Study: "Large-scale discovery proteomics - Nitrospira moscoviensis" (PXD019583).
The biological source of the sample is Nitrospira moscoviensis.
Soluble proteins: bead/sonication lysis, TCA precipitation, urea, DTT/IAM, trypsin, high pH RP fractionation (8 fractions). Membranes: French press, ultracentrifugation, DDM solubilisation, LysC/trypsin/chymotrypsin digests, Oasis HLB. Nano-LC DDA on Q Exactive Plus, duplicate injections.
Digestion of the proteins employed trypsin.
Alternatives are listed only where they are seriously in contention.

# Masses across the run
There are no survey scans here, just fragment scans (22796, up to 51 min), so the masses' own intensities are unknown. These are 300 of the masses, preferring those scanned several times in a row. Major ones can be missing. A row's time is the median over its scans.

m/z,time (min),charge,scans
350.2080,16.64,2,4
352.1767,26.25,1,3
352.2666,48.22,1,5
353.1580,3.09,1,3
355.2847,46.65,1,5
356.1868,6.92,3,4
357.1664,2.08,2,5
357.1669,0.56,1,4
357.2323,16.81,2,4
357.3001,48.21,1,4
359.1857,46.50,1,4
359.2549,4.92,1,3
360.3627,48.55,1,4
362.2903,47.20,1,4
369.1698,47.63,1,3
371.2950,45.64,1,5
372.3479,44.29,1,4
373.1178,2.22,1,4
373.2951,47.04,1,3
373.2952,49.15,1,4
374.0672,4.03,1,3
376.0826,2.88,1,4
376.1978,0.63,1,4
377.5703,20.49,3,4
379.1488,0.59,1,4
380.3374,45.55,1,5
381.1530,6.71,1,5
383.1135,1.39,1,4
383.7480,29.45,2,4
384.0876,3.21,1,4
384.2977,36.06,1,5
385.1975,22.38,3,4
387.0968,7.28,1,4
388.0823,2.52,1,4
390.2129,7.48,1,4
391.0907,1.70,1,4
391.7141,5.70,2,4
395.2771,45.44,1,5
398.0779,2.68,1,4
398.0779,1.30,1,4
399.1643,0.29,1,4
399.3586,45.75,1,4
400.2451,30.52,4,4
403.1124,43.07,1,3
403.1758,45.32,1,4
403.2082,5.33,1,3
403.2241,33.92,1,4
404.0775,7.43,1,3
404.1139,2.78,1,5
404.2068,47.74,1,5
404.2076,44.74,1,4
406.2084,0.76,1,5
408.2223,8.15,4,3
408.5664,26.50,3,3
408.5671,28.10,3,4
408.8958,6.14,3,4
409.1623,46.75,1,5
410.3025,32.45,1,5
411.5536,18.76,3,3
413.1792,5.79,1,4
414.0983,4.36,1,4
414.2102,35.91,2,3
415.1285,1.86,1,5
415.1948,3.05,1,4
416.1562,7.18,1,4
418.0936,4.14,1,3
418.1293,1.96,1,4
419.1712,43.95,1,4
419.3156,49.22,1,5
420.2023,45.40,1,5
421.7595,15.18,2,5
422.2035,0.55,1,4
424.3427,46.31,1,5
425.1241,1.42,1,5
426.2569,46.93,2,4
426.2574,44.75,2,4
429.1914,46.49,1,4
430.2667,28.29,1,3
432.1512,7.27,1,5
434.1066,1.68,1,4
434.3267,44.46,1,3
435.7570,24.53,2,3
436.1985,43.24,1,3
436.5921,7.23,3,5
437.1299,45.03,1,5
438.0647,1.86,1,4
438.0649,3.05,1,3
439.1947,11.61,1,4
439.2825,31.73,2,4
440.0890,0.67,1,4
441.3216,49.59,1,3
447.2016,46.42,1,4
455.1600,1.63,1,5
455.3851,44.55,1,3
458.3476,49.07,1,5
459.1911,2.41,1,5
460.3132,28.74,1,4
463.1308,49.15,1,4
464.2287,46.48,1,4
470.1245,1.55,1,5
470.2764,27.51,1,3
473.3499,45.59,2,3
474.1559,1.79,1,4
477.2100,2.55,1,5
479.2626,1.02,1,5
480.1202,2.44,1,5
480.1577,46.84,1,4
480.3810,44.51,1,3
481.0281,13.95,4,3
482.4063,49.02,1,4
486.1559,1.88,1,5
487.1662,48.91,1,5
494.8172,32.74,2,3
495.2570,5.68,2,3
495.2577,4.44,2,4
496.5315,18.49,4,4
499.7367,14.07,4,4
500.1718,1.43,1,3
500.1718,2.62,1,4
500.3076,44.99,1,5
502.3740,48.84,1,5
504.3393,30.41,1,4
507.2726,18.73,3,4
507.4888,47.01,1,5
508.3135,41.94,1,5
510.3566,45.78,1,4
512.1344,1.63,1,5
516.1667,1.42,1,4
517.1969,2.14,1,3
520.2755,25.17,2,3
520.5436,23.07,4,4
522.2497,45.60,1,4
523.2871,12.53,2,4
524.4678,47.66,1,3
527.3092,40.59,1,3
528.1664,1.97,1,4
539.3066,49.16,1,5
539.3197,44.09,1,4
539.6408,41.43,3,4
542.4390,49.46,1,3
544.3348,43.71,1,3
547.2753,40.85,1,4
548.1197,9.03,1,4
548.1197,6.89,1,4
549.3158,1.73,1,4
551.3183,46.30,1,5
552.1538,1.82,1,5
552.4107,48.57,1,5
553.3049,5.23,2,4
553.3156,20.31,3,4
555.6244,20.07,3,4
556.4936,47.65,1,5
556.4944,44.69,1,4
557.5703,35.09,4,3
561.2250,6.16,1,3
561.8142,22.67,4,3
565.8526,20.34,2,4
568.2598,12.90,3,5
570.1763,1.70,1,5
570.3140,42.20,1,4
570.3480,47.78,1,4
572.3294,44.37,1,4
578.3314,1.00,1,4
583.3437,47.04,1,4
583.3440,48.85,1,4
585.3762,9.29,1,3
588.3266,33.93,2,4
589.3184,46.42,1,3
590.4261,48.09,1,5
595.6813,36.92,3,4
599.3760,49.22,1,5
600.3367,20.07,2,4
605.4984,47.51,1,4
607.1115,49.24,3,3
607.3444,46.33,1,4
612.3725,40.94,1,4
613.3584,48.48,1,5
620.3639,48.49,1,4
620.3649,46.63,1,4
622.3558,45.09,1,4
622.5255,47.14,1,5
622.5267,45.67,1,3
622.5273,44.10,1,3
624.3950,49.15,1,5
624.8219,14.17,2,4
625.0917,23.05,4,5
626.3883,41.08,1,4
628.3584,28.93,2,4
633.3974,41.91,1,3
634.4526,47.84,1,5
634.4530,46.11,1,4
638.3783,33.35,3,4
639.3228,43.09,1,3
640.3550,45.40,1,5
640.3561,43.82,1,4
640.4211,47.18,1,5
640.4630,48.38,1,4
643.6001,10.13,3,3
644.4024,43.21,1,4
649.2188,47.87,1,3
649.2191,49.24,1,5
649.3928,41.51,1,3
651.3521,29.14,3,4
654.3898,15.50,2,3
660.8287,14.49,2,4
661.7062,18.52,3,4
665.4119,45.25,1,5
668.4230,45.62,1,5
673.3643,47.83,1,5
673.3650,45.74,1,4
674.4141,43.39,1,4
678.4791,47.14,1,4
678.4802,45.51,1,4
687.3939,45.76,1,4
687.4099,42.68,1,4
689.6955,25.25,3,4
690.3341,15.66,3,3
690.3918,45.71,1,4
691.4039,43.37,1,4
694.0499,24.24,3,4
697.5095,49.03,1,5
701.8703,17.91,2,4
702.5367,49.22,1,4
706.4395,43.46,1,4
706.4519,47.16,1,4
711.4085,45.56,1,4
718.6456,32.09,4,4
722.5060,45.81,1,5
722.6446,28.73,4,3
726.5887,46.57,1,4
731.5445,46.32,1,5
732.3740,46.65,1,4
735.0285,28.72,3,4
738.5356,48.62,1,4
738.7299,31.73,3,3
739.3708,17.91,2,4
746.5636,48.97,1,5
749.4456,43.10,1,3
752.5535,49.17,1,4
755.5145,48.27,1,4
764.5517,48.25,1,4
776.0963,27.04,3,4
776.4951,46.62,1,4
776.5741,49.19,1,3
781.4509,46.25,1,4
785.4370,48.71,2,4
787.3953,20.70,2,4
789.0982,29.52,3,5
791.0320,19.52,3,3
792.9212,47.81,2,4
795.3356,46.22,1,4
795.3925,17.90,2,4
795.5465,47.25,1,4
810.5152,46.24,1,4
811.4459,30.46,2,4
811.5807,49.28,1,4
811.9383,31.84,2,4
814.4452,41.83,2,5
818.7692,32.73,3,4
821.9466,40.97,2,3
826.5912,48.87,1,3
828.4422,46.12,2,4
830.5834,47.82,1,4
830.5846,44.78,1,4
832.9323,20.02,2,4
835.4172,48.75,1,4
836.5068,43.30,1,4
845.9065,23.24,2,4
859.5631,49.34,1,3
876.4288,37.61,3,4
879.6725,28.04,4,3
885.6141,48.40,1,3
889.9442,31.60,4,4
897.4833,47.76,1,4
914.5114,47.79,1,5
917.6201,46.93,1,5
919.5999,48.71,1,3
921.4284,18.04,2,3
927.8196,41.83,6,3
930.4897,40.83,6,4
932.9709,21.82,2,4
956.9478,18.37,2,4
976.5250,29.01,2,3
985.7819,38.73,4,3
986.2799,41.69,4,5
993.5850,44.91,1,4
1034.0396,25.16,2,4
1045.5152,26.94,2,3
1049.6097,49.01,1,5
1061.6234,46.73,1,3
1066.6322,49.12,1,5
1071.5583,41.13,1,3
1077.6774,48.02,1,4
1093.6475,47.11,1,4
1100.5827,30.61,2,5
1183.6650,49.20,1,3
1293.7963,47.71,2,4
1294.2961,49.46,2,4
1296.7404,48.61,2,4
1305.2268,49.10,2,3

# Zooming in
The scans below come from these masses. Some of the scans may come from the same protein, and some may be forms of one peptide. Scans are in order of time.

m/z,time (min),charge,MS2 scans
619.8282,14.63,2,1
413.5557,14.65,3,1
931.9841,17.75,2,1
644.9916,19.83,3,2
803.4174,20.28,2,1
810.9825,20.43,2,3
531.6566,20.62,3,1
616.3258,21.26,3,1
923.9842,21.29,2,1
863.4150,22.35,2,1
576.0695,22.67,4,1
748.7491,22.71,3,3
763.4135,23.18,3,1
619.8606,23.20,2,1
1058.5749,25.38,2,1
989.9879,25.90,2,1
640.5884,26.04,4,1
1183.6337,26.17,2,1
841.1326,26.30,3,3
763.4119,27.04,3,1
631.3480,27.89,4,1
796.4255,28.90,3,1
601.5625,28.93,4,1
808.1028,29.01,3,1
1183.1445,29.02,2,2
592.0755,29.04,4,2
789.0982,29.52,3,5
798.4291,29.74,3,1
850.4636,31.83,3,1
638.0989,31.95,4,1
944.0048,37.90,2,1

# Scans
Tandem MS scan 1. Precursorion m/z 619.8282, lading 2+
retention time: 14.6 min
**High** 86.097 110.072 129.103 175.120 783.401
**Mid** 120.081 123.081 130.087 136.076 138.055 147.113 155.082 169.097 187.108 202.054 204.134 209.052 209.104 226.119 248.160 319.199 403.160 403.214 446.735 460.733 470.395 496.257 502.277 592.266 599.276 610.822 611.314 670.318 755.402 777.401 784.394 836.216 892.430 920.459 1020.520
Peak identities:
y1	147.113
y2	248.160
y3	319.199
y7	755.402
b5	599.276
b6	670.318
b7	783.401
b8	920.459
b8++	460.733
b9++	496.257
y1-H2O	129.103
y1-NH3	130.087
prec-H2O++	610.822
prec-NH3++	611.314
internal HA	209.104
imm(L/I)	86.097
imm(H)	110.072
Ranking:
  [Formyl]-ARVEDALHATK | likely

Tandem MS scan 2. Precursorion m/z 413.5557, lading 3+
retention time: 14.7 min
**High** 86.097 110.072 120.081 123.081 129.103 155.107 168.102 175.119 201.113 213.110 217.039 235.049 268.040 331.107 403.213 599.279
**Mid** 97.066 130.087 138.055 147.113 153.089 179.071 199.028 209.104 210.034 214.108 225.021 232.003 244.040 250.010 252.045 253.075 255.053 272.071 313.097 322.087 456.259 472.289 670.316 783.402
Peak identities: none made
Ranking: unknown

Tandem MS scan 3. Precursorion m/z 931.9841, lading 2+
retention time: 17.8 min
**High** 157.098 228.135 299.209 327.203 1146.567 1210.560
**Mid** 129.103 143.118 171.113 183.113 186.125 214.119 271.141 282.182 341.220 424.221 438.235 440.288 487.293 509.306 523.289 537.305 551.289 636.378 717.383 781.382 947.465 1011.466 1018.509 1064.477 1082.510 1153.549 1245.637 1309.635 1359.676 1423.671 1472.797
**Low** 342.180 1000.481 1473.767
Peak identities:
y4	551.289
y6	781.382
y8	1011.466
y9	1082.510
y10	1153.549
y11	1210.560
y12	1309.635
y13	1423.671
b2	157.098
b3	228.135
b4	327.203
b5	440.288
y6-CH4SO	717.383
y8-CH4SO	947.465
y9-CH4SO	1018.509
y9-H2O	1064.477
y11-CH4SO	1146.567
y12-CH4SO	1245.637
y13-CH4SO	1359.676
b6-NH3	537.305
b7-NH3	636.378
a2	129.103
a4	299.209
internal VA-CO	143.118
internal VA	171.113
internal NV-CO	186.125
internal NV	214.119
internal NVG	271.141
internal NVGA	342.180
Ranking:
  GVAVINVGAATETEM[Oxidation]KEK | near certain

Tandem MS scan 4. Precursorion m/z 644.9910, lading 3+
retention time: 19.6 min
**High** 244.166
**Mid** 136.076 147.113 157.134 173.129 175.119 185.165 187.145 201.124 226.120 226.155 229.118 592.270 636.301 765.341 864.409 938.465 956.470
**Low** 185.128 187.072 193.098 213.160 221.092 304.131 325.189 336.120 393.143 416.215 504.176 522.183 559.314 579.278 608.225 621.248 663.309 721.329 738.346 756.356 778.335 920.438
Peak identities:
y1	147.113
y2	244.166
y4	416.215
y5	579.278
y6	636.301
y7	765.341
y8	864.409
b2	201.124
b9	956.470
y2-H2O	226.155
b9-H2O	938.465
a2	173.129
internal IV-CO	185.165
internal EG	187.072
internal GY-CO	193.098
internal IV	213.160
internal GY	221.092
internal KD[Dehydrated]	226.120
internal ID	229.118
internal YGD	336.120
internal GYGD	393.143
imm(Y)	136.076
Ranking:
  VTIDKD[Dehydrated]NSTIVEGYGDPK | long shot
  VTID[Dehydrated]KDNSTIVEGYGDPK | long shot
  VTIDKDNST[Dehydrated]IVEGYGDPK | long shot

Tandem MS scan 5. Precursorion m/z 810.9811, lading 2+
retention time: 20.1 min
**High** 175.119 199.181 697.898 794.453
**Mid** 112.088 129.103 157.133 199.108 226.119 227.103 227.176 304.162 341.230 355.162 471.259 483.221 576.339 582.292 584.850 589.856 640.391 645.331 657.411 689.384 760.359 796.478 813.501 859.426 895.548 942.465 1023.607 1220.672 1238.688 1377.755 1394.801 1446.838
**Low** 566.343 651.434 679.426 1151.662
Peak identities:
y1	175.119
y5	657.411
y7	813.501
y10++	584.850
y12	1394.801
y12++	697.898
b2	227.176
b13	1446.838
y5-NH3	640.391
y7-NH3	796.478
y8-NH3	895.548
y9-NH3	1023.607
y10-NH3	1151.662
y10-NH3++	576.339
y12-NH3	1377.755
y12-NH3++	689.384
a2	199.181
internal PE-CO	199.108
internal PE	227.103
internal PEQ	355.162
internal PEQQ	483.221
internal PEQQV	582.292
imm(R-NH3)	112.088
Ranking:
  LIPEQQVGVNIVRR | very likely

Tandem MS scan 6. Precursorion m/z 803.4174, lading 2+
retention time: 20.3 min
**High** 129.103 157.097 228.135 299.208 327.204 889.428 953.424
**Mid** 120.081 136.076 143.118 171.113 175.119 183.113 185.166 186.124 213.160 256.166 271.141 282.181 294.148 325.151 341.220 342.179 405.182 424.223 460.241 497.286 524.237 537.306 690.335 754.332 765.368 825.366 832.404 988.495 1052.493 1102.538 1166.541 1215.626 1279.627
Relative to scan 3, this peptide measures about 257.13 Da lighter. The peaks in common include scan 3's b2, b3 and b4. Shifted by that mass: that scan's y4 to 294.148 (y2 here), y6 to 524.237 (y4 here), y8 to 754.332 (y6 here), y9 to 825.366 (y7 here), y11 to 953.424 (y9 here).
Peak identities:
y2	294.148
y4	524.237
y6	754.332
y7	825.366
y9	953.424
y10	1052.493
y11	1166.541
y12	1279.627
b2	157.097
b3	228.135
b4	327.204
y3-H2O	405.182
y4-CH4SO	460.241
y6-CH4SO	690.335
y8-CH4SO	832.404
y9-CH4SO	889.428
y10-CH4SO	988.495
y11-CH4SO	1102.538
y12-CH4SO	1215.626
b6-NH3	537.306
a2	129.103
a4	299.208
internal VA-CO	143.118
internal VA	171.113
internal VI-CO	185.166
internal VI	213.160
internal NVG	271.141
internal NVGA	342.179
Ranking:
  GVAVINVGAATETEM[Oxidation]K | near certain

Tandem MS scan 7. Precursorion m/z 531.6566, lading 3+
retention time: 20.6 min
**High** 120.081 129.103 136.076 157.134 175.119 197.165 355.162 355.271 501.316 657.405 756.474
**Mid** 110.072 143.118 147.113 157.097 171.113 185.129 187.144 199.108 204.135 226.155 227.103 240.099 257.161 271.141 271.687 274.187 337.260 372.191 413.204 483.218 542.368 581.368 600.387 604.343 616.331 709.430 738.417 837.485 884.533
Peak identities:
y1	175.119
y2	274.187
y4	501.316
y5	600.387
y6	657.405
y7	756.474
y8	884.533
b3	355.271
b5	581.368
b6	709.430
b7	837.485
y2-NH3	257.161
b3-H2O	337.260
internal VG-CO	129.103
internal VG	157.097
internal PE-CO	199.108
internal PE	227.103
internal GVN	271.141
internal PEQ	355.162
internal PEQQ	483.218
Ranking:
  KLIPEQQVGVNIVR | near certain

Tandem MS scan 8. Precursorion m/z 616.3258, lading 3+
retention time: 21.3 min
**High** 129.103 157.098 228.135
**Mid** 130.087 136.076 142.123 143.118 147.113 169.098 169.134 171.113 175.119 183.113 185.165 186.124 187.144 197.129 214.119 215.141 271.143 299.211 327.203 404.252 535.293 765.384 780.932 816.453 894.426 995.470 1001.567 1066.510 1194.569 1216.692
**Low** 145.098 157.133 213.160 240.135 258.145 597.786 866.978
Relative to scan 3, the neutral mass is about 16.00 Da lighter. The peaks in common include scan 3's b2, b3 and b4. Moved by the same mass: scan 3's y4 to 535.293, y6 to 765.384, y8 to 995.470, y9 to 1066.510, y11 to 1194.569.
Peak identities:
y1	147.113
y3	404.252
y4	535.293
y6	765.384
y7	894.426
y8	995.470
y9	1066.510
y11	1194.569
y11++	597.786
b2	157.098
b3	228.135
b4	327.203
y1-NH3	130.087
y2-H2O	258.145
a2	129.103
a4	299.211
internal VA-CO	143.118
internal VA	171.113
internal VI-CO	185.165
internal NV-CO	186.124
internal VI	213.160
internal NV	214.119
internal NVG	271.143
Ranking:
  GVAVINVGAATETEMKEK | near certain

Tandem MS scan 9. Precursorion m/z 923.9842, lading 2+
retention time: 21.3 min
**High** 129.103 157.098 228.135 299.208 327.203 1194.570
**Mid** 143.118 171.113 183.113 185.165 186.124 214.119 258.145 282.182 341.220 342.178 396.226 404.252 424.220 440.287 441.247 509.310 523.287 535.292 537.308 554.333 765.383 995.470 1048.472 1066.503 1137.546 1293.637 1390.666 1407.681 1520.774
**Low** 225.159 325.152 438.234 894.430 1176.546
Same neutral mass as scan 8, at another charge and at about the same time. Shared peaks include scan 8's b4, y3, y4, y6, y7, y8, y9 and y11.
Peak identities:
y3	404.252
y4	535.292
y6	765.383
y7	894.430
y8	995.470
y9	1066.503
y10	1137.546
y11	1194.570
y12	1293.637
y13	1407.681
y14	1520.774
b2	157.098
b3	228.135
b4	327.203
b5	440.287
b6	554.333
y2-H2O	258.145
y13-NH3	1390.666
b6-NH3	537.308
a2	129.103
a4	299.208
internal VA-CO	143.118
internal VA	171.113
internal NV-CO	186.124
internal NV	214.119
internal NVGA	342.178
Ranking:
  GVAVINVGAATETEMKEK | near certain

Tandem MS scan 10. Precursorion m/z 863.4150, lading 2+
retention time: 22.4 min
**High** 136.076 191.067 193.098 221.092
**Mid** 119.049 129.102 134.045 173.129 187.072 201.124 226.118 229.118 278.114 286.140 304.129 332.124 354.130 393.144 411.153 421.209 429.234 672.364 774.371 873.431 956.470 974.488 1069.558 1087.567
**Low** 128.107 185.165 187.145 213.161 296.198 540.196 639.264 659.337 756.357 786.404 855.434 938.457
Peak identities:
y1	134.045
y2	191.067
y3	354.130
y4	411.153
y5	540.196
y6	639.264
b2	201.124
b4	429.234
b6	672.364
b7	786.404
b8	873.431
b9	974.488
b10	1087.567
y4-H2O	393.144
b3-H2O	296.198
b8-H2O	855.434
b9-H2O	956.470
b10-H2O	1069.558
a2	173.129
internal IV-CO	185.165
internal EG	187.072
internal GY-CO	193.098
internal IV	213.161
internal GY	221.092
internal ID	229.118
internal GYG	278.114
internal VEG	286.140
imm(Y)	136.076
Ranking:
  VTIDKDNSTIVEGYGD | near certain

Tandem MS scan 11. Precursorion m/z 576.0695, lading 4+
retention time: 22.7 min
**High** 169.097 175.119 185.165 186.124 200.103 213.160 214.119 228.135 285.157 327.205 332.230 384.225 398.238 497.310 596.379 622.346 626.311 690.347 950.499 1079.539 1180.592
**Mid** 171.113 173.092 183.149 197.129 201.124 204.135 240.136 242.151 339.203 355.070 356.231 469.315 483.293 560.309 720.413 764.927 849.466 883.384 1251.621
Peak identities:
y2	332.230
y4+++	197.129
y5	720.413
y6	849.466
y7	950.499
y8	1079.539
y9	1180.592
y10	1251.621
y10++	626.311
y12++	690.347
b2	213.160
b4	327.205
b6	497.310
b7	596.379
a2	185.165
a6	469.315
internal VA	171.113
internal AT	173.092
internal NV-CO	186.124
internal GAA	200.103
internal NV	214.119
internal IN	228.135
internal GGVA	285.157
internal INVG	384.225
internal AVIN	398.238
Ranking:
  IVGGVAVINVGAATETEMKEK[Carbamidomethyl]K | long shot
  IVGGVAVINVGAATETEMKEKK[Carbamidomethyl] | long shot
  IVGGVAVINVGAATETEMK[Carbamidomethyl]EKK | long shot

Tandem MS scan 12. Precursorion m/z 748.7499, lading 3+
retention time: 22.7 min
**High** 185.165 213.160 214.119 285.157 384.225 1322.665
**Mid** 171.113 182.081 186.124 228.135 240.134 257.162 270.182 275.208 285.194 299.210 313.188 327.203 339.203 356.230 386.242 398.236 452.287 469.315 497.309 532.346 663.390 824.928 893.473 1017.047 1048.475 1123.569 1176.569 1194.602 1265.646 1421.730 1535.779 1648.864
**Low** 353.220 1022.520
Peak identities:
y2	275.208
y4	532.346
y5	663.390
y7	893.473
y8	1022.520
y9	1123.569
y10	1194.602
y11	1265.646
y12	1322.665
y13	1421.730
y14	1535.779
y15	1648.864
y15++	824.928
b2	213.160
b3	270.182
b4	327.203
b6	497.309
y3-H2O	386.242
a2	185.165
a4	299.210
a6	469.315
internal VA	171.113
internal NV-CO	186.124
internal NV	214.119
internal IN	228.135
internal GGVA	285.157
internal VGGV	313.188
internal INVG	384.225
Ranking:
  IVGGVAVINVGAATETEMKEKK | near certain

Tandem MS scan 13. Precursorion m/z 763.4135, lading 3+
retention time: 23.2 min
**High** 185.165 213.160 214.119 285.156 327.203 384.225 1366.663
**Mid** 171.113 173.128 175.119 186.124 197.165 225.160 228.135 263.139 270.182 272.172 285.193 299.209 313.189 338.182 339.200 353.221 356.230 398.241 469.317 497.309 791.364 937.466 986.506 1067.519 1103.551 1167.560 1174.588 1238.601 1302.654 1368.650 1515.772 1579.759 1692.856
Peak identities:
y7	937.466
y9	1167.560
y10	1238.601
y12	1366.663
y14	1579.759
y15	1692.856
b2	213.160
b3	270.182
b4	327.203
b6	497.309
y2-H2O	285.193
y12-CH4SO	1302.654
y14-CH4SO	1515.772
a2	185.165
a4	299.209
a6	469.317
internal VGG	214.119
internal GVA	228.135
internal GGVA	285.156
internal VGGV	313.189
internal INVG	384.225
internal AVIN	398.241
Ranking:
  IVGGVAVINVGAATETEM[Oxidation]KEK[Formyl]K | long shot
  IVGGVAVINVGAATETEM[Oxidation]K[Formyl]EKK | long shot

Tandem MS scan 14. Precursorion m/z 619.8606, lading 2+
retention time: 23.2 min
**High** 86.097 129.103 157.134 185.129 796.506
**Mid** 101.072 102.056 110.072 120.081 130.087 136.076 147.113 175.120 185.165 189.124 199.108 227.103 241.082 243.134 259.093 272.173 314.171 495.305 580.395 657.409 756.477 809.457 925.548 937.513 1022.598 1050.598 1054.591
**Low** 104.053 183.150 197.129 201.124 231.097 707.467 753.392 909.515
Peak identities:
y2	189.124
y7	796.506
y8	925.548
y9	1054.591
b2	185.129
b3	314.171
b7	809.457
b8	937.513
b9	1050.598
a2	157.134
a8	909.515
a9	1022.598
internal EP-CO	199.108
internal EP	227.103
internal EE-CO	231.097
internal EE-H2O	241.082
internal LE	243.134
internal EE	259.093
internal PIRQ	495.305
imm(L/I)	86.097
imm(Q)	101.072
imm(E)	102.056
Ranking:
  ALEEPIRQIVA | near certain

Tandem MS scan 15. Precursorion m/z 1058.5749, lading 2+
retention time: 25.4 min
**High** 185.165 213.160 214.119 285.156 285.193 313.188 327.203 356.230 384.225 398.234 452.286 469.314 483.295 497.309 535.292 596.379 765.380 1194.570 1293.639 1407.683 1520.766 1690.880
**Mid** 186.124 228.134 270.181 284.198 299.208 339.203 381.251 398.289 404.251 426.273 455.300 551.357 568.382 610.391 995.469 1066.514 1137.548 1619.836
Relative to scan 12, this peptide measures about 128.09 Da lighter. Shared peaks include that scan's b2, b3, b4 and b6. Shifted by that mass: scan 12's y4 to 404.251 (y3 here), y5 to 535.292 (y4 here), y7 to 765.380 (y6 here), y9 to 995.469 (y8 here), y10 to 1066.514 (y9 here).
Peak identities:
y3	404.251
y4	535.292
y6	765.380
y8	995.469
y9	1066.514
y10	1137.548
y11	1194.570
y12	1293.639
y13	1407.683
y14	1520.766
y15	1619.836
y16	1690.880
b2	213.160
b3	270.181
b4	327.203
b5	426.273
b6	497.309
b7	596.379
a2	185.165
a4	299.208
a6	469.314
a7	568.382
internal NV-CO	186.124
internal NV	214.119
internal IN	228.134
internal AVI	284.198
internal GGVA	285.156
internal VGGV	313.188
internal INVG	384.225
Ranking:
  IVGGVAVINVGAATETEMKEK | near certain

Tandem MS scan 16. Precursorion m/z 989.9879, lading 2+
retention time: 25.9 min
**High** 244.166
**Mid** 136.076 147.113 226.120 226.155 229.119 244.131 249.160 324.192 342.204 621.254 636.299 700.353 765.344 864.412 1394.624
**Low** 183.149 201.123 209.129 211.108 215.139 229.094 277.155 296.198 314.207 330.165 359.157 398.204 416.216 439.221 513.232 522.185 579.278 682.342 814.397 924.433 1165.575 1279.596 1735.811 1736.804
Peak identities:
y1	147.113
y2	244.166
y4	416.216
y5	579.278
y6	636.299
y7	765.344
y8	864.412
y11	1165.575
b2	229.119
b3	342.204
b6	700.353
b7	814.397
b16	1735.811
y2-H2O	226.155
y4-H2O	398.204
b2-H2O	211.108
b3-H2O	324.192
b4-H2O	439.221
b6-H2O	682.342
a2	201.123
a3	314.207
internal TI	215.139
internal DK	244.131
internal TID	330.165
internal DKD	359.157
imm(Y)	136.076
b16 isotope	1736.804
Ranking:
  [Formyl]-VTIDKDNSTIVEGYGDPK | very likely

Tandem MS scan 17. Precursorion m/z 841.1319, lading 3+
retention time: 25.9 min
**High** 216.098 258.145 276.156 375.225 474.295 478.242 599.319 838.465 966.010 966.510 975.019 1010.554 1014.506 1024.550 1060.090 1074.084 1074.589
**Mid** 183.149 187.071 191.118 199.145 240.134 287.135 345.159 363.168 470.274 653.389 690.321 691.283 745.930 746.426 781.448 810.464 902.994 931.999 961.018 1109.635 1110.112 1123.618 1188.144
Peak identities:
y2	276.156
y3	375.225
y4	474.295
b4	470.274
b5	599.319
b11++	653.389
b13++	745.930
b14++	781.448
b16++	838.465
b17++	902.994
b19++	975.019
b20++	1024.550
b21++	1074.084
b22++	1123.618
b23++	1188.144
y2-H2O	258.145
y11-NH3	1014.506
b19-H2O++	966.010
b19-NH3++	966.510
internal GE	187.071
internal VV	199.145
b13++ isotope	746.426
b21++ isotope	1074.589
Ranking:
  RALEEPIRQIVANAGGEGSVVVEK | near certain

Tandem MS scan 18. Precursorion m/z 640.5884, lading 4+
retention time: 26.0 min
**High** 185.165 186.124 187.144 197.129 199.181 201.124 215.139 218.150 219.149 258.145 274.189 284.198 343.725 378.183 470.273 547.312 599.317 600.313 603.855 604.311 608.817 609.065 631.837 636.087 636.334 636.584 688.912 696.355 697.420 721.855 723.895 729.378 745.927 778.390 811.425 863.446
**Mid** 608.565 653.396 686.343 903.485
Peak identities:
y7++	378.183
b4	470.273
b5	599.317
b9++	547.312
b10++	603.855
b11++	653.396
b12++	688.912
b13++	745.927
prec-H2O++++	636.087
prec-NH3++++	636.334
internal IVA	284.198
prec-NH3++++ isotope	636.584
Ranking:
  RALEEPIRQIVANAGGEGSVVVEK + a calcium ion in place of two protons (+37.947 Da) (site open) | toss-up

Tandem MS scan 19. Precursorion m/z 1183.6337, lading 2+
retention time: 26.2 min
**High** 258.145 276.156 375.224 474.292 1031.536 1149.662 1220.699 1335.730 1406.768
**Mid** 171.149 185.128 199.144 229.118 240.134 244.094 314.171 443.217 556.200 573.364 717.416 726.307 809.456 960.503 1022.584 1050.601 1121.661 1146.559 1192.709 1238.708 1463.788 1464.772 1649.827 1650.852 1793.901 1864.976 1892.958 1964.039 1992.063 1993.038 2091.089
Against scan 17, the neutral mass is about 155.12 Da lighter. Recurring here: that scan's y2, y3 and y4.
Peak identities:
y2	276.156
y3	375.224
y4	474.292
y5	573.364
y7	717.416
y10	960.503
y11	1031.536
y12	1146.559
b2	185.128
b3	314.171
b4	443.217
b7	809.456
b9	1050.601
b10	1149.662
b11	1220.699
b12	1335.730
b13	1406.768
b14	1463.788
b16	1649.827
b18	1793.901
b19	1892.958
b20	1992.063
b21	2091.089
y2-H2O	258.145
a10	1121.661
a11	1192.709
a19	1864.976
a20	1964.039
internal VV-CO	171.149
internal VV	199.144
internal VE	229.118
internal N[Deamidated]AG	244.094
Ranking:
  ALEEPIRQIVAN[Deamidated]AGGEGSVVVEK | near certain

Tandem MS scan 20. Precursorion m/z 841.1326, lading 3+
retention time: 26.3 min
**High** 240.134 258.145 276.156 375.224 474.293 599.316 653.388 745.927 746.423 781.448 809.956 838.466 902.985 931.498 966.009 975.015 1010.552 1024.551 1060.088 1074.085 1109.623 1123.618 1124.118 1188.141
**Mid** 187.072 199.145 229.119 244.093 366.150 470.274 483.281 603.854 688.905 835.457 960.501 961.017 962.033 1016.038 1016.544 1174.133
Same precursor as scan 17 and at about the same time. The peaks in common include scan 17's b19++, b20++, b21++, b22++, b23++, y2, y3 and y4.
Peak identities:
y2	276.156
y3	375.224
y4	474.293
y10	960.501
y19++	962.033
b4	470.274
b5	599.316
b8++	483.281
b10++	603.854
b11++	653.388
b12++	688.905
b13++	745.927
b14++	781.448
b15++	809.956
b16++	838.466
b17++	902.985
b18++	931.498
b19++	975.015
b20++	1024.551
b21++	1074.085
b22++	1123.618
b23++	1188.141
y2-H2O	258.145
y23-H2O++	1174.133
b19-H2O++	966.009
b20-NH3++	1016.038
prec-NH3+++	835.457
internal GE	187.072
internal VV	199.145
internal VE	229.119
internal GGE	244.093
b13++ isotope	746.423
b20-NH3++ isotope	1016.544
b22++ isotope	1124.118
Ranking:
  RALEEPIRQIVANAGGEGSVVVEK | near certain

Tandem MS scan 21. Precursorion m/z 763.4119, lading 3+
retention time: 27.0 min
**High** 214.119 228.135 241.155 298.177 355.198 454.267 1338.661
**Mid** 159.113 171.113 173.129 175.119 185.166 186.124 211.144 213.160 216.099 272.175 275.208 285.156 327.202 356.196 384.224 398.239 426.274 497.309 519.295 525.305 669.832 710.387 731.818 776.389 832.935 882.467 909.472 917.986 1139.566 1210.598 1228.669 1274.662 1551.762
Peak identities:
y2	275.208
y7	909.472
y9	1139.566
y10	1210.598
y12	1338.661
y12++	669.832
y14	1551.762
y14++	776.389
y15++	832.935
y16++	882.467
y17++	917.986
b2	241.155
b3	298.177
b4	355.198
b5	454.267
b6	525.305
y12-CH4SO	1274.662
a2	213.160
a4	327.202
a5	426.274
a6	497.309
internal VA	171.113
internal NV-CO	186.124
internal NV	214.119
internal IN	228.135
internal GGVA	285.156
internal INVG	384.224
internal AVIN	398.239
Ranking:
  [Formyl]-IVGGVAVINVGAATETEM[Oxidation]KEKK | very likely

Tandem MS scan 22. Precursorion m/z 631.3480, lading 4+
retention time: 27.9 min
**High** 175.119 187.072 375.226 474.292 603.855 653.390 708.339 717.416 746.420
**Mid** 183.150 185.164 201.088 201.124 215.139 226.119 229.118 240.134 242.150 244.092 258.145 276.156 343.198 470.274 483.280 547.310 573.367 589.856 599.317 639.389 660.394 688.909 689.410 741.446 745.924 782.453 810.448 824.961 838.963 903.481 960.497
Relative to scan 20, the neutral mass is about 0.99 Da heavier. The peaks in common include scan 20's b8++, b10++, b11++, b12++, y2, y3, y4 and y10. Shifted by that mass, divided by the ion's charge: scan 20's b13++ to 746.420, b15++ to 810.448, b16++ to 838.963.
Peak identities:
y2	276.156
y3	375.226
y4	474.292
y5	573.367
y6	660.394
y7	717.416
y9	903.481
y10	960.497
b4	470.274
b5	599.317
b8++	483.280
b9++	547.310
b10++	603.855
b11++	653.390
b12++	688.909
b13++	746.420
b15++	810.448
b16++	838.963
y2-H2O	258.145
internal AN[Deamidated]	187.072
internal VE-CO	201.124
internal VE	229.118
internal QI	242.150
internal N[Deamidated]AG	244.092
internal GSVV	343.198
b12++ isotope	689.410
Ranking:
  RALEEPIRQIVAN[Deamidated]AGGEGSVVVEK | near certain

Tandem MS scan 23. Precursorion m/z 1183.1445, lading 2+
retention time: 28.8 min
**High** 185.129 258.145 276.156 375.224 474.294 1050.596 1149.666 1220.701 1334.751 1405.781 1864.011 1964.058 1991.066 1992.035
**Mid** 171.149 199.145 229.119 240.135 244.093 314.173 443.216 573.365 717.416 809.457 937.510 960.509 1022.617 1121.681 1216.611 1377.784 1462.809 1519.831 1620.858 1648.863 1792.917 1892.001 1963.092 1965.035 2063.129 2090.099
Compared with scan 19, the neutral mass is about 0.98 Da lighter. Recurring here: that scan's b10, b11, y2, y3, y4, y5, y7 and y10. Moved by the same mass: that scan's b12 to 1334.751, b13 to 1405.781, b14 to 1462.809, b16 to 1648.863, b18 to 1792.917.
Peak identities:
y2	276.156
y3	375.224
y4	474.294
y5	573.365
y7	717.416
y10	960.509
y13	1216.611
b2	185.129
b3	314.173
b4	443.216
b7	809.457
b8	937.510
b9	1050.596
b10	1149.666
b11	1220.701
b12	1334.751
b13	1405.781
b14	1462.809
b15	1519.831
b16	1648.863
b18	1792.917
b19	1892.001
b20	1991.066
y2-H2O	258.145
a13	1377.784
internal VV-CO	171.149
internal VV	199.145
internal VE	229.119
internal GGE	244.093
Ranking:
  ALEEPIRQIVANAGGEGSVVVEK | near certain

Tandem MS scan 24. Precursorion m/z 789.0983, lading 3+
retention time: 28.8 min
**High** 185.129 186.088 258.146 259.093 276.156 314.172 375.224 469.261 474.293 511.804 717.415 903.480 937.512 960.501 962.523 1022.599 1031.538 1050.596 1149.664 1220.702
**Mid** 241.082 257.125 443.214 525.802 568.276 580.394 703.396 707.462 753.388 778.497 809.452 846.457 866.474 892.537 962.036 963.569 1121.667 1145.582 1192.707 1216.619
Same neutral mass as scan 23, at another charge and at about the same time. The peaks in common include scan 23's b10, b11, y2, y3, y4, y7, y10 and y13.
Peak identities:
y2	276.156
y3	375.224
y4	474.293
y7	717.415
y8	846.457
y9	903.480
y10	960.501
y11	1031.538
y12	1145.582
y13	1216.619
y19++	962.036
b2	185.129
b3	314.172
b4	443.214
b7	809.452
b8	937.512
b8++	469.261
b9	1050.596
b9++	525.802
b10	1149.664
b11	1220.702
b13++	703.396
y2-H2O	258.146
a9	1022.599
a10	1121.667
a11	1192.707
internal AN	186.088
internal EE-H2O	241.082
internal ANA	257.125
internal EE	259.093
internal PIRQIV	707.462
Ranking:
  ALEEPIRQIVANAGGEGSVVVEK | near certain

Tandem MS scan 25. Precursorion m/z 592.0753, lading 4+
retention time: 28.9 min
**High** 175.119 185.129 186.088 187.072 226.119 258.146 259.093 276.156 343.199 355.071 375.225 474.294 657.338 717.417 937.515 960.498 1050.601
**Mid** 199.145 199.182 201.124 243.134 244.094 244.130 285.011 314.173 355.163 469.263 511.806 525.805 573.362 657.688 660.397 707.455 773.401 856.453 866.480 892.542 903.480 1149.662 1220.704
Same neutral mass as scan 24, in a different charge state and at about the same time. Recurring here: scan 24's b10, b11, y2, y3, y4, y7, y9 and y10.
Peak identities:
y2	276.156
y3	375.225
y4	474.294
y5	573.362
y6	660.397
y7	717.417
y9	903.480
y10	960.498
b2	185.129
b3	314.173
b8	937.515
b8++	469.263
b9	1050.601
b9++	525.805
b10	1149.662
b11	1220.704
y2-H2O	258.146
internal AN	186.088
internal GE	187.072
internal VV	199.145
internal GSV-H2O	226.119
internal LE	243.134
internal GGE	244.094
internal GSV	244.130
internal EE	259.093
internal GSVV	343.199
internal PIRQIV	707.455
Ranking:
  ALEEPIRQIVANAGGEGSVVVEK | near certain

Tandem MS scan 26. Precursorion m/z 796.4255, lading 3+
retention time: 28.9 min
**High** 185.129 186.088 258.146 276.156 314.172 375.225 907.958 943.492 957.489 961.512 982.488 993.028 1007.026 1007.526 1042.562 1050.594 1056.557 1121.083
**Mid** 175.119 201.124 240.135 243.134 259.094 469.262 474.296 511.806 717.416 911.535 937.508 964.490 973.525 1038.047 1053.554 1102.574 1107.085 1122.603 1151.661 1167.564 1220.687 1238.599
Against scan 23, the neutral mass is about 21.98 Da heavier. The peaks in common include that scan's b3, b8, b9, b11, y2, y3, y4 and y7. Shifted by that mass: that scan's y10 to 982.488, y13 to 1238.599.
Peak identities:
y2	276.156
y3	375.225
y4	474.296
y7	717.416
y10	982.488
y12	1167.564
y13	1238.599
b2	185.129
b3	314.172
b8	937.508
b8++	469.262
b9	1050.594
b11	1220.687
b18++	907.958
b19++	957.489
b20++	1007.026
b21++	1056.557
b22++	1121.083
y2-H2O	258.146
internal AN	186.088
internal LE	243.134
internal EE	259.094
b20++ isotope	1007.526
Ranking:
  ALEEPIRQIVANAGGEGSVVVEK and a sodium ion in place of a proton (+21.982 Da), position not fixed by the fragments | very likely

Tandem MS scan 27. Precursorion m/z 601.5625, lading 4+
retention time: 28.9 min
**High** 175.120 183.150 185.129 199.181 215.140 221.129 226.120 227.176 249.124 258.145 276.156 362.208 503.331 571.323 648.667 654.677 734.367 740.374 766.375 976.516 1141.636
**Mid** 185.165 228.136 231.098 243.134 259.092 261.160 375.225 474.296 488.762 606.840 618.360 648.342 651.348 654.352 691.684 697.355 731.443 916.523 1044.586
Peak identities:
y2	276.156
y3	375.225
y4	474.296
y20+++	697.355
y21+++	740.374
b2	185.129
y2-H2O	258.145
Ranking:
  ALEEPIRQIVANAGGEGSVVVEK and a calcium ion in place of two protons (+37.947 Da), position not fixed by the fragments | toss-up

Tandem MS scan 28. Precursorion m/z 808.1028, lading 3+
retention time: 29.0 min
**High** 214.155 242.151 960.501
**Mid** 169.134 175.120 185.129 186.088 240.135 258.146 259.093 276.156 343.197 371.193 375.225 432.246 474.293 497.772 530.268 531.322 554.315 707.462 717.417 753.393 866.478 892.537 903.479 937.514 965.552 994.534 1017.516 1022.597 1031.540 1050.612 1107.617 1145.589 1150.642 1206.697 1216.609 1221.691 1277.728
Against scan 23, the neutral mass is about 57.01 Da heavier. Shared peaks include that scan's y2, y3, y4, y7, y10 and y13. Shifted by that mass: that scan's b3 to 371.193, b7 to 866.478, b8 to 994.534, b9 to 1107.617, b10 to 1206.697.
Peak identities:
y2	276.156
y3	375.225
y4	474.293
y7	717.417
y9	903.479
y10	960.501
y11	1031.540
y12	1145.589
y13	1216.609
b2	242.151
b3	371.193
b7	866.478
b8	994.534
b8++	497.772
b9	1107.617
b9++	554.315
b10	1206.697
b11	1277.728
y2-H2O	258.146
a2	214.155
a3	343.197
internal AN	186.088
internal EE	259.093
internal PIRQIV	707.462
Ranking:
  [Carbamidomethyl]-ALEEPIRQIVANAGGEGSVVVEK | likely

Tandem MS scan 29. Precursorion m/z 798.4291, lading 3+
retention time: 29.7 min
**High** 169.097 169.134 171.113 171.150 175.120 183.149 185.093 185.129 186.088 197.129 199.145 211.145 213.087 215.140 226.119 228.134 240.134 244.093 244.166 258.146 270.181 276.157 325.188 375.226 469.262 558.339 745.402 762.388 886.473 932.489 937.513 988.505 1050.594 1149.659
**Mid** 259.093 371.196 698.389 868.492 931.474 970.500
Peak identities:
y2	276.157
y3	375.226
y7	745.402
y9	931.474
y10	988.505
b2	185.129
b8	937.513
b8++	469.262
b9	1050.594
b10	1149.659
y2-H2O	258.146
y10-H2O	970.500
internal AGG	186.088
internal GGE	244.093
internal GS[Formyl]VV	371.196
Ranking:
  ALEEPIRQIVANAGGEGS[Formyl]VVVEK | long shot

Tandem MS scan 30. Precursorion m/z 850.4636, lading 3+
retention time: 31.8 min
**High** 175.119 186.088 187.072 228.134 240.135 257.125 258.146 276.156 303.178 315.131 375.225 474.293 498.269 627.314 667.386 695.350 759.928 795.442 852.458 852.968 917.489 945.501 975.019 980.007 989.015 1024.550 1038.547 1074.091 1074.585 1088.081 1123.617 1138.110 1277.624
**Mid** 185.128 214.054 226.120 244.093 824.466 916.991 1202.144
Compared with scan 20, the neutral mass is about 27.99 Da heavier. Recurring here: scan 20's y2, y3 and y4. Shifted by that mass, divided by the ion's charge: scan 20's b4 to 498.269, b5 to 627.314, b11++ to 667.386, b13++ to 759.928, b14++ to 795.442.
Peak identities:
y2	276.156
y3	375.225
y4	474.293
b4	498.269
b5	627.314
b11++	667.386
b13++	759.928
b14++	795.442
b16++	852.458
b17++	916.991
b18++	945.501
b19++	989.015
b20++	1038.547
b21++	1088.081
b23++	1202.144
y2-H2O	258.146
b19-H2O++	980.007
internal AL	185.128
internal AN	186.088
internal GE	187.072
internal GGE	244.093
internal ANA	257.125
internal AGGE	315.131
b16++ isotope	852.968
b17++ isotope	917.489
Ranking:
  [Formyl]-RALEEPIRQIVANAGGEGSVVVEK | toss-up

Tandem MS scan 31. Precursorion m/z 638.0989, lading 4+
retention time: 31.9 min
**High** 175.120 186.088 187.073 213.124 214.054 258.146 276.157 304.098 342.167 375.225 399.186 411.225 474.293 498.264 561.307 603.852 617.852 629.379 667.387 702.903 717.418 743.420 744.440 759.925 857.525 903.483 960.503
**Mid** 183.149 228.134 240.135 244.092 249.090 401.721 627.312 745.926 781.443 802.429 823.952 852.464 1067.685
Against scan 20, this peptide measures about 27.99 Da heavier. Shared peaks include that scan's y2, y3, y4 and y10. Moved by the same mass, divided by the ion's charge: that scan's b4 to 498.264, b5 to 627.312, b10++ to 617.852, b11++ to 667.387, b12++ to 702.903.
Peak identities:
y2	276.157
y3	375.225
y4	474.293
y7	717.418
y9	903.483
y10	960.503
b4	498.264
b5	627.312
b9++	561.307
b10++	617.852
b11++	667.387
b12++	702.903
b13++	759.925
b15++	823.952
b16++	852.464
y2-H2O	258.146
internal AN	186.088
internal GE	187.073
internal GGE	244.092
Ranking:
  [Formyl]-RALEEPIRQIVANAGGEGSVVVEK | likely

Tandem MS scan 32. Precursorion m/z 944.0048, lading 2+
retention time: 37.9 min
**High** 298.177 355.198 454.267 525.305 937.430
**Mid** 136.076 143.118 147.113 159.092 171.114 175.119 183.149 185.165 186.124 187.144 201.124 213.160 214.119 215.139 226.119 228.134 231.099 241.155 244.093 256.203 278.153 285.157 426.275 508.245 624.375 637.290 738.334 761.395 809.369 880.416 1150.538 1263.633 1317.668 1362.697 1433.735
Compared with scan 21, this peptide measures about 401.22 Da lighter. The peaks in common include that scan's b2, b3, b4, b5 and b6. Moved by the same mass: that scan's y7 to 508.245 (y4 here), y9 to 738.334 (y6 here), y10 to 809.369 (y7 here), y12 to 937.430 (y9 here), y14 to 1150.538 (y11 here).
Peak identities:
y1	147.113
y2	278.153
y4	508.245
y5	637.290
y6	738.334
y7	809.369
y8	880.416
y9	937.430
y11	1150.538
y12	1263.633
y13	1362.697
y14	1433.735
b2	241.155
b3	298.177
b4	355.198
b5	454.267
b6	525.305
b7	624.375
a2	213.160
a5	426.275
internal VA-CO	143.118
internal VA	171.114
internal NV-CO	186.124
internal NV	214.119
internal IN	228.134
internal TE	231.099
internal GGVA	285.157
Ranking:
  [Formyl]-IVGGVAVINVGAATETEMK | very likely

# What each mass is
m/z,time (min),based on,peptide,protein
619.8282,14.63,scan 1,[Formyl]-ARVEDALHATK (uncertain),"groEL, if the peptide is right"
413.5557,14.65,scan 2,no label,-
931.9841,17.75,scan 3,GVAVINVGAATETEM[Oxidation]KEK,groEL
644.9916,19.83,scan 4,VTIDKD[Dehydrated]NSTIVEGYGDPK (only a guess),"groEL, if the peptide is right"
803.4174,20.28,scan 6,GVAVINVGAATETEM[Oxidation]K,groEL
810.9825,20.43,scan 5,LIPEQQVGVNIVRR,groEL
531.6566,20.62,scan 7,KLIPEQQVGVNIVR,groEL
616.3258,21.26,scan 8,GVAVINVGAATETEMKEK,groEL
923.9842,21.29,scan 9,GVAVINVGAATETEMKEK,groEL
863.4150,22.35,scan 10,VTIDKDNSTIVEGYGD,groEL
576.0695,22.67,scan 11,IVGGVAVINVGAATETEMKEK[Carbamidomethyl]K (only a guess),"groEL, if the peptide is right"
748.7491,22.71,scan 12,IVGGVAVINVGAATETEMKEKK,groEL
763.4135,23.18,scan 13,IVGGVAVINVGAATETEM[Oxidation]KEK[Formyl]K (only a guess),"groEL, if the peptide is right"
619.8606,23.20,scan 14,ALEEPIRQIVA,groEL
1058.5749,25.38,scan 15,IVGGVAVINVGAATETEMKEK,groEL
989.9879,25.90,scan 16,[Formyl]-VTIDKDNSTIVEGYGDPK,groEL
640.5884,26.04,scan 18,"RALEEPIRQIVANAGGEGSVVVEK, carrying a calcium ion in place of two protons (+37.947 Da) at an undetermined site (only a guess)","groEL, if the peptide is right"
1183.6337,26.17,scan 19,ALEEPIRQIVAN[Deamidated]AGGEGSVVVEK,groEL
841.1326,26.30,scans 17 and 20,RALEEPIRQIVANAGGEGSVVVEK,groEL
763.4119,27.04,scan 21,[Formyl]-IVGGVAVINVGAATETEM[Oxidation]KEKK,groEL
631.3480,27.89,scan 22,RALEEPIRQIVAN[Deamidated]AGGEGSVVVEK,groEL
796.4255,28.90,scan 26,"ALEEPIRQIVANAGGEGSVVVEK plus a sodium ion in place of a proton (+21.982 Da), site not determined",groEL
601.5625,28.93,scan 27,"ALEEPIRQIVANAGGEGSVVVEK plus a calcium ion in place of two protons (+37.947 Da), site not determined (only a guess)","groEL, if the peptide is right"
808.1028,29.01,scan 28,[Carbamidomethyl]-ALEEPIRQIVANAGGEGSVVVEK (uncertain),"groEL, if the peptide is right"
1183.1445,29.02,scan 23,ALEEPIRQIVANAGGEGSVVVEK,groEL
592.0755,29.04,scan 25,ALEEPIRQIVANAGGEGSVVVEK,groEL
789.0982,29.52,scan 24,ALEEPIRQIVANAGGEGSVVVEK,groEL
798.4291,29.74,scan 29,ALEEPIRQIVANAGGEGS[Formyl]VVVEK (only a guess),"groEL, if the peptide is right"
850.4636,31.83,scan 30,[Formyl]-RALEEPIRQIVANAGGEGSVVVEK (uncertain),"groEL, if the peptide is right"
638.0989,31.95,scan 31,[Formyl]-RALEEPIRQIVANAGGEGSVVVEK (uncertain),"groEL, if the peptide is right"
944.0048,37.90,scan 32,[Formyl]-IVGGVAVINVGAATETEMK,groEL

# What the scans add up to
- Scans 3, 5, 6, 7, 8, 9, 10, 12, 14, 15, 16, 17, 19, 20, 21, 22, 23, 24, 25, 26 and 32: 12 peptides of Chaperonin GroEL (groEL, A0A0K2G9S5). These scans cover residues 322-339, 371-392 and 429-466 of its 545 residues. Scans 1, 4, 11, 13, 18, 27, 28, 29, 30 and 31 may belong here too.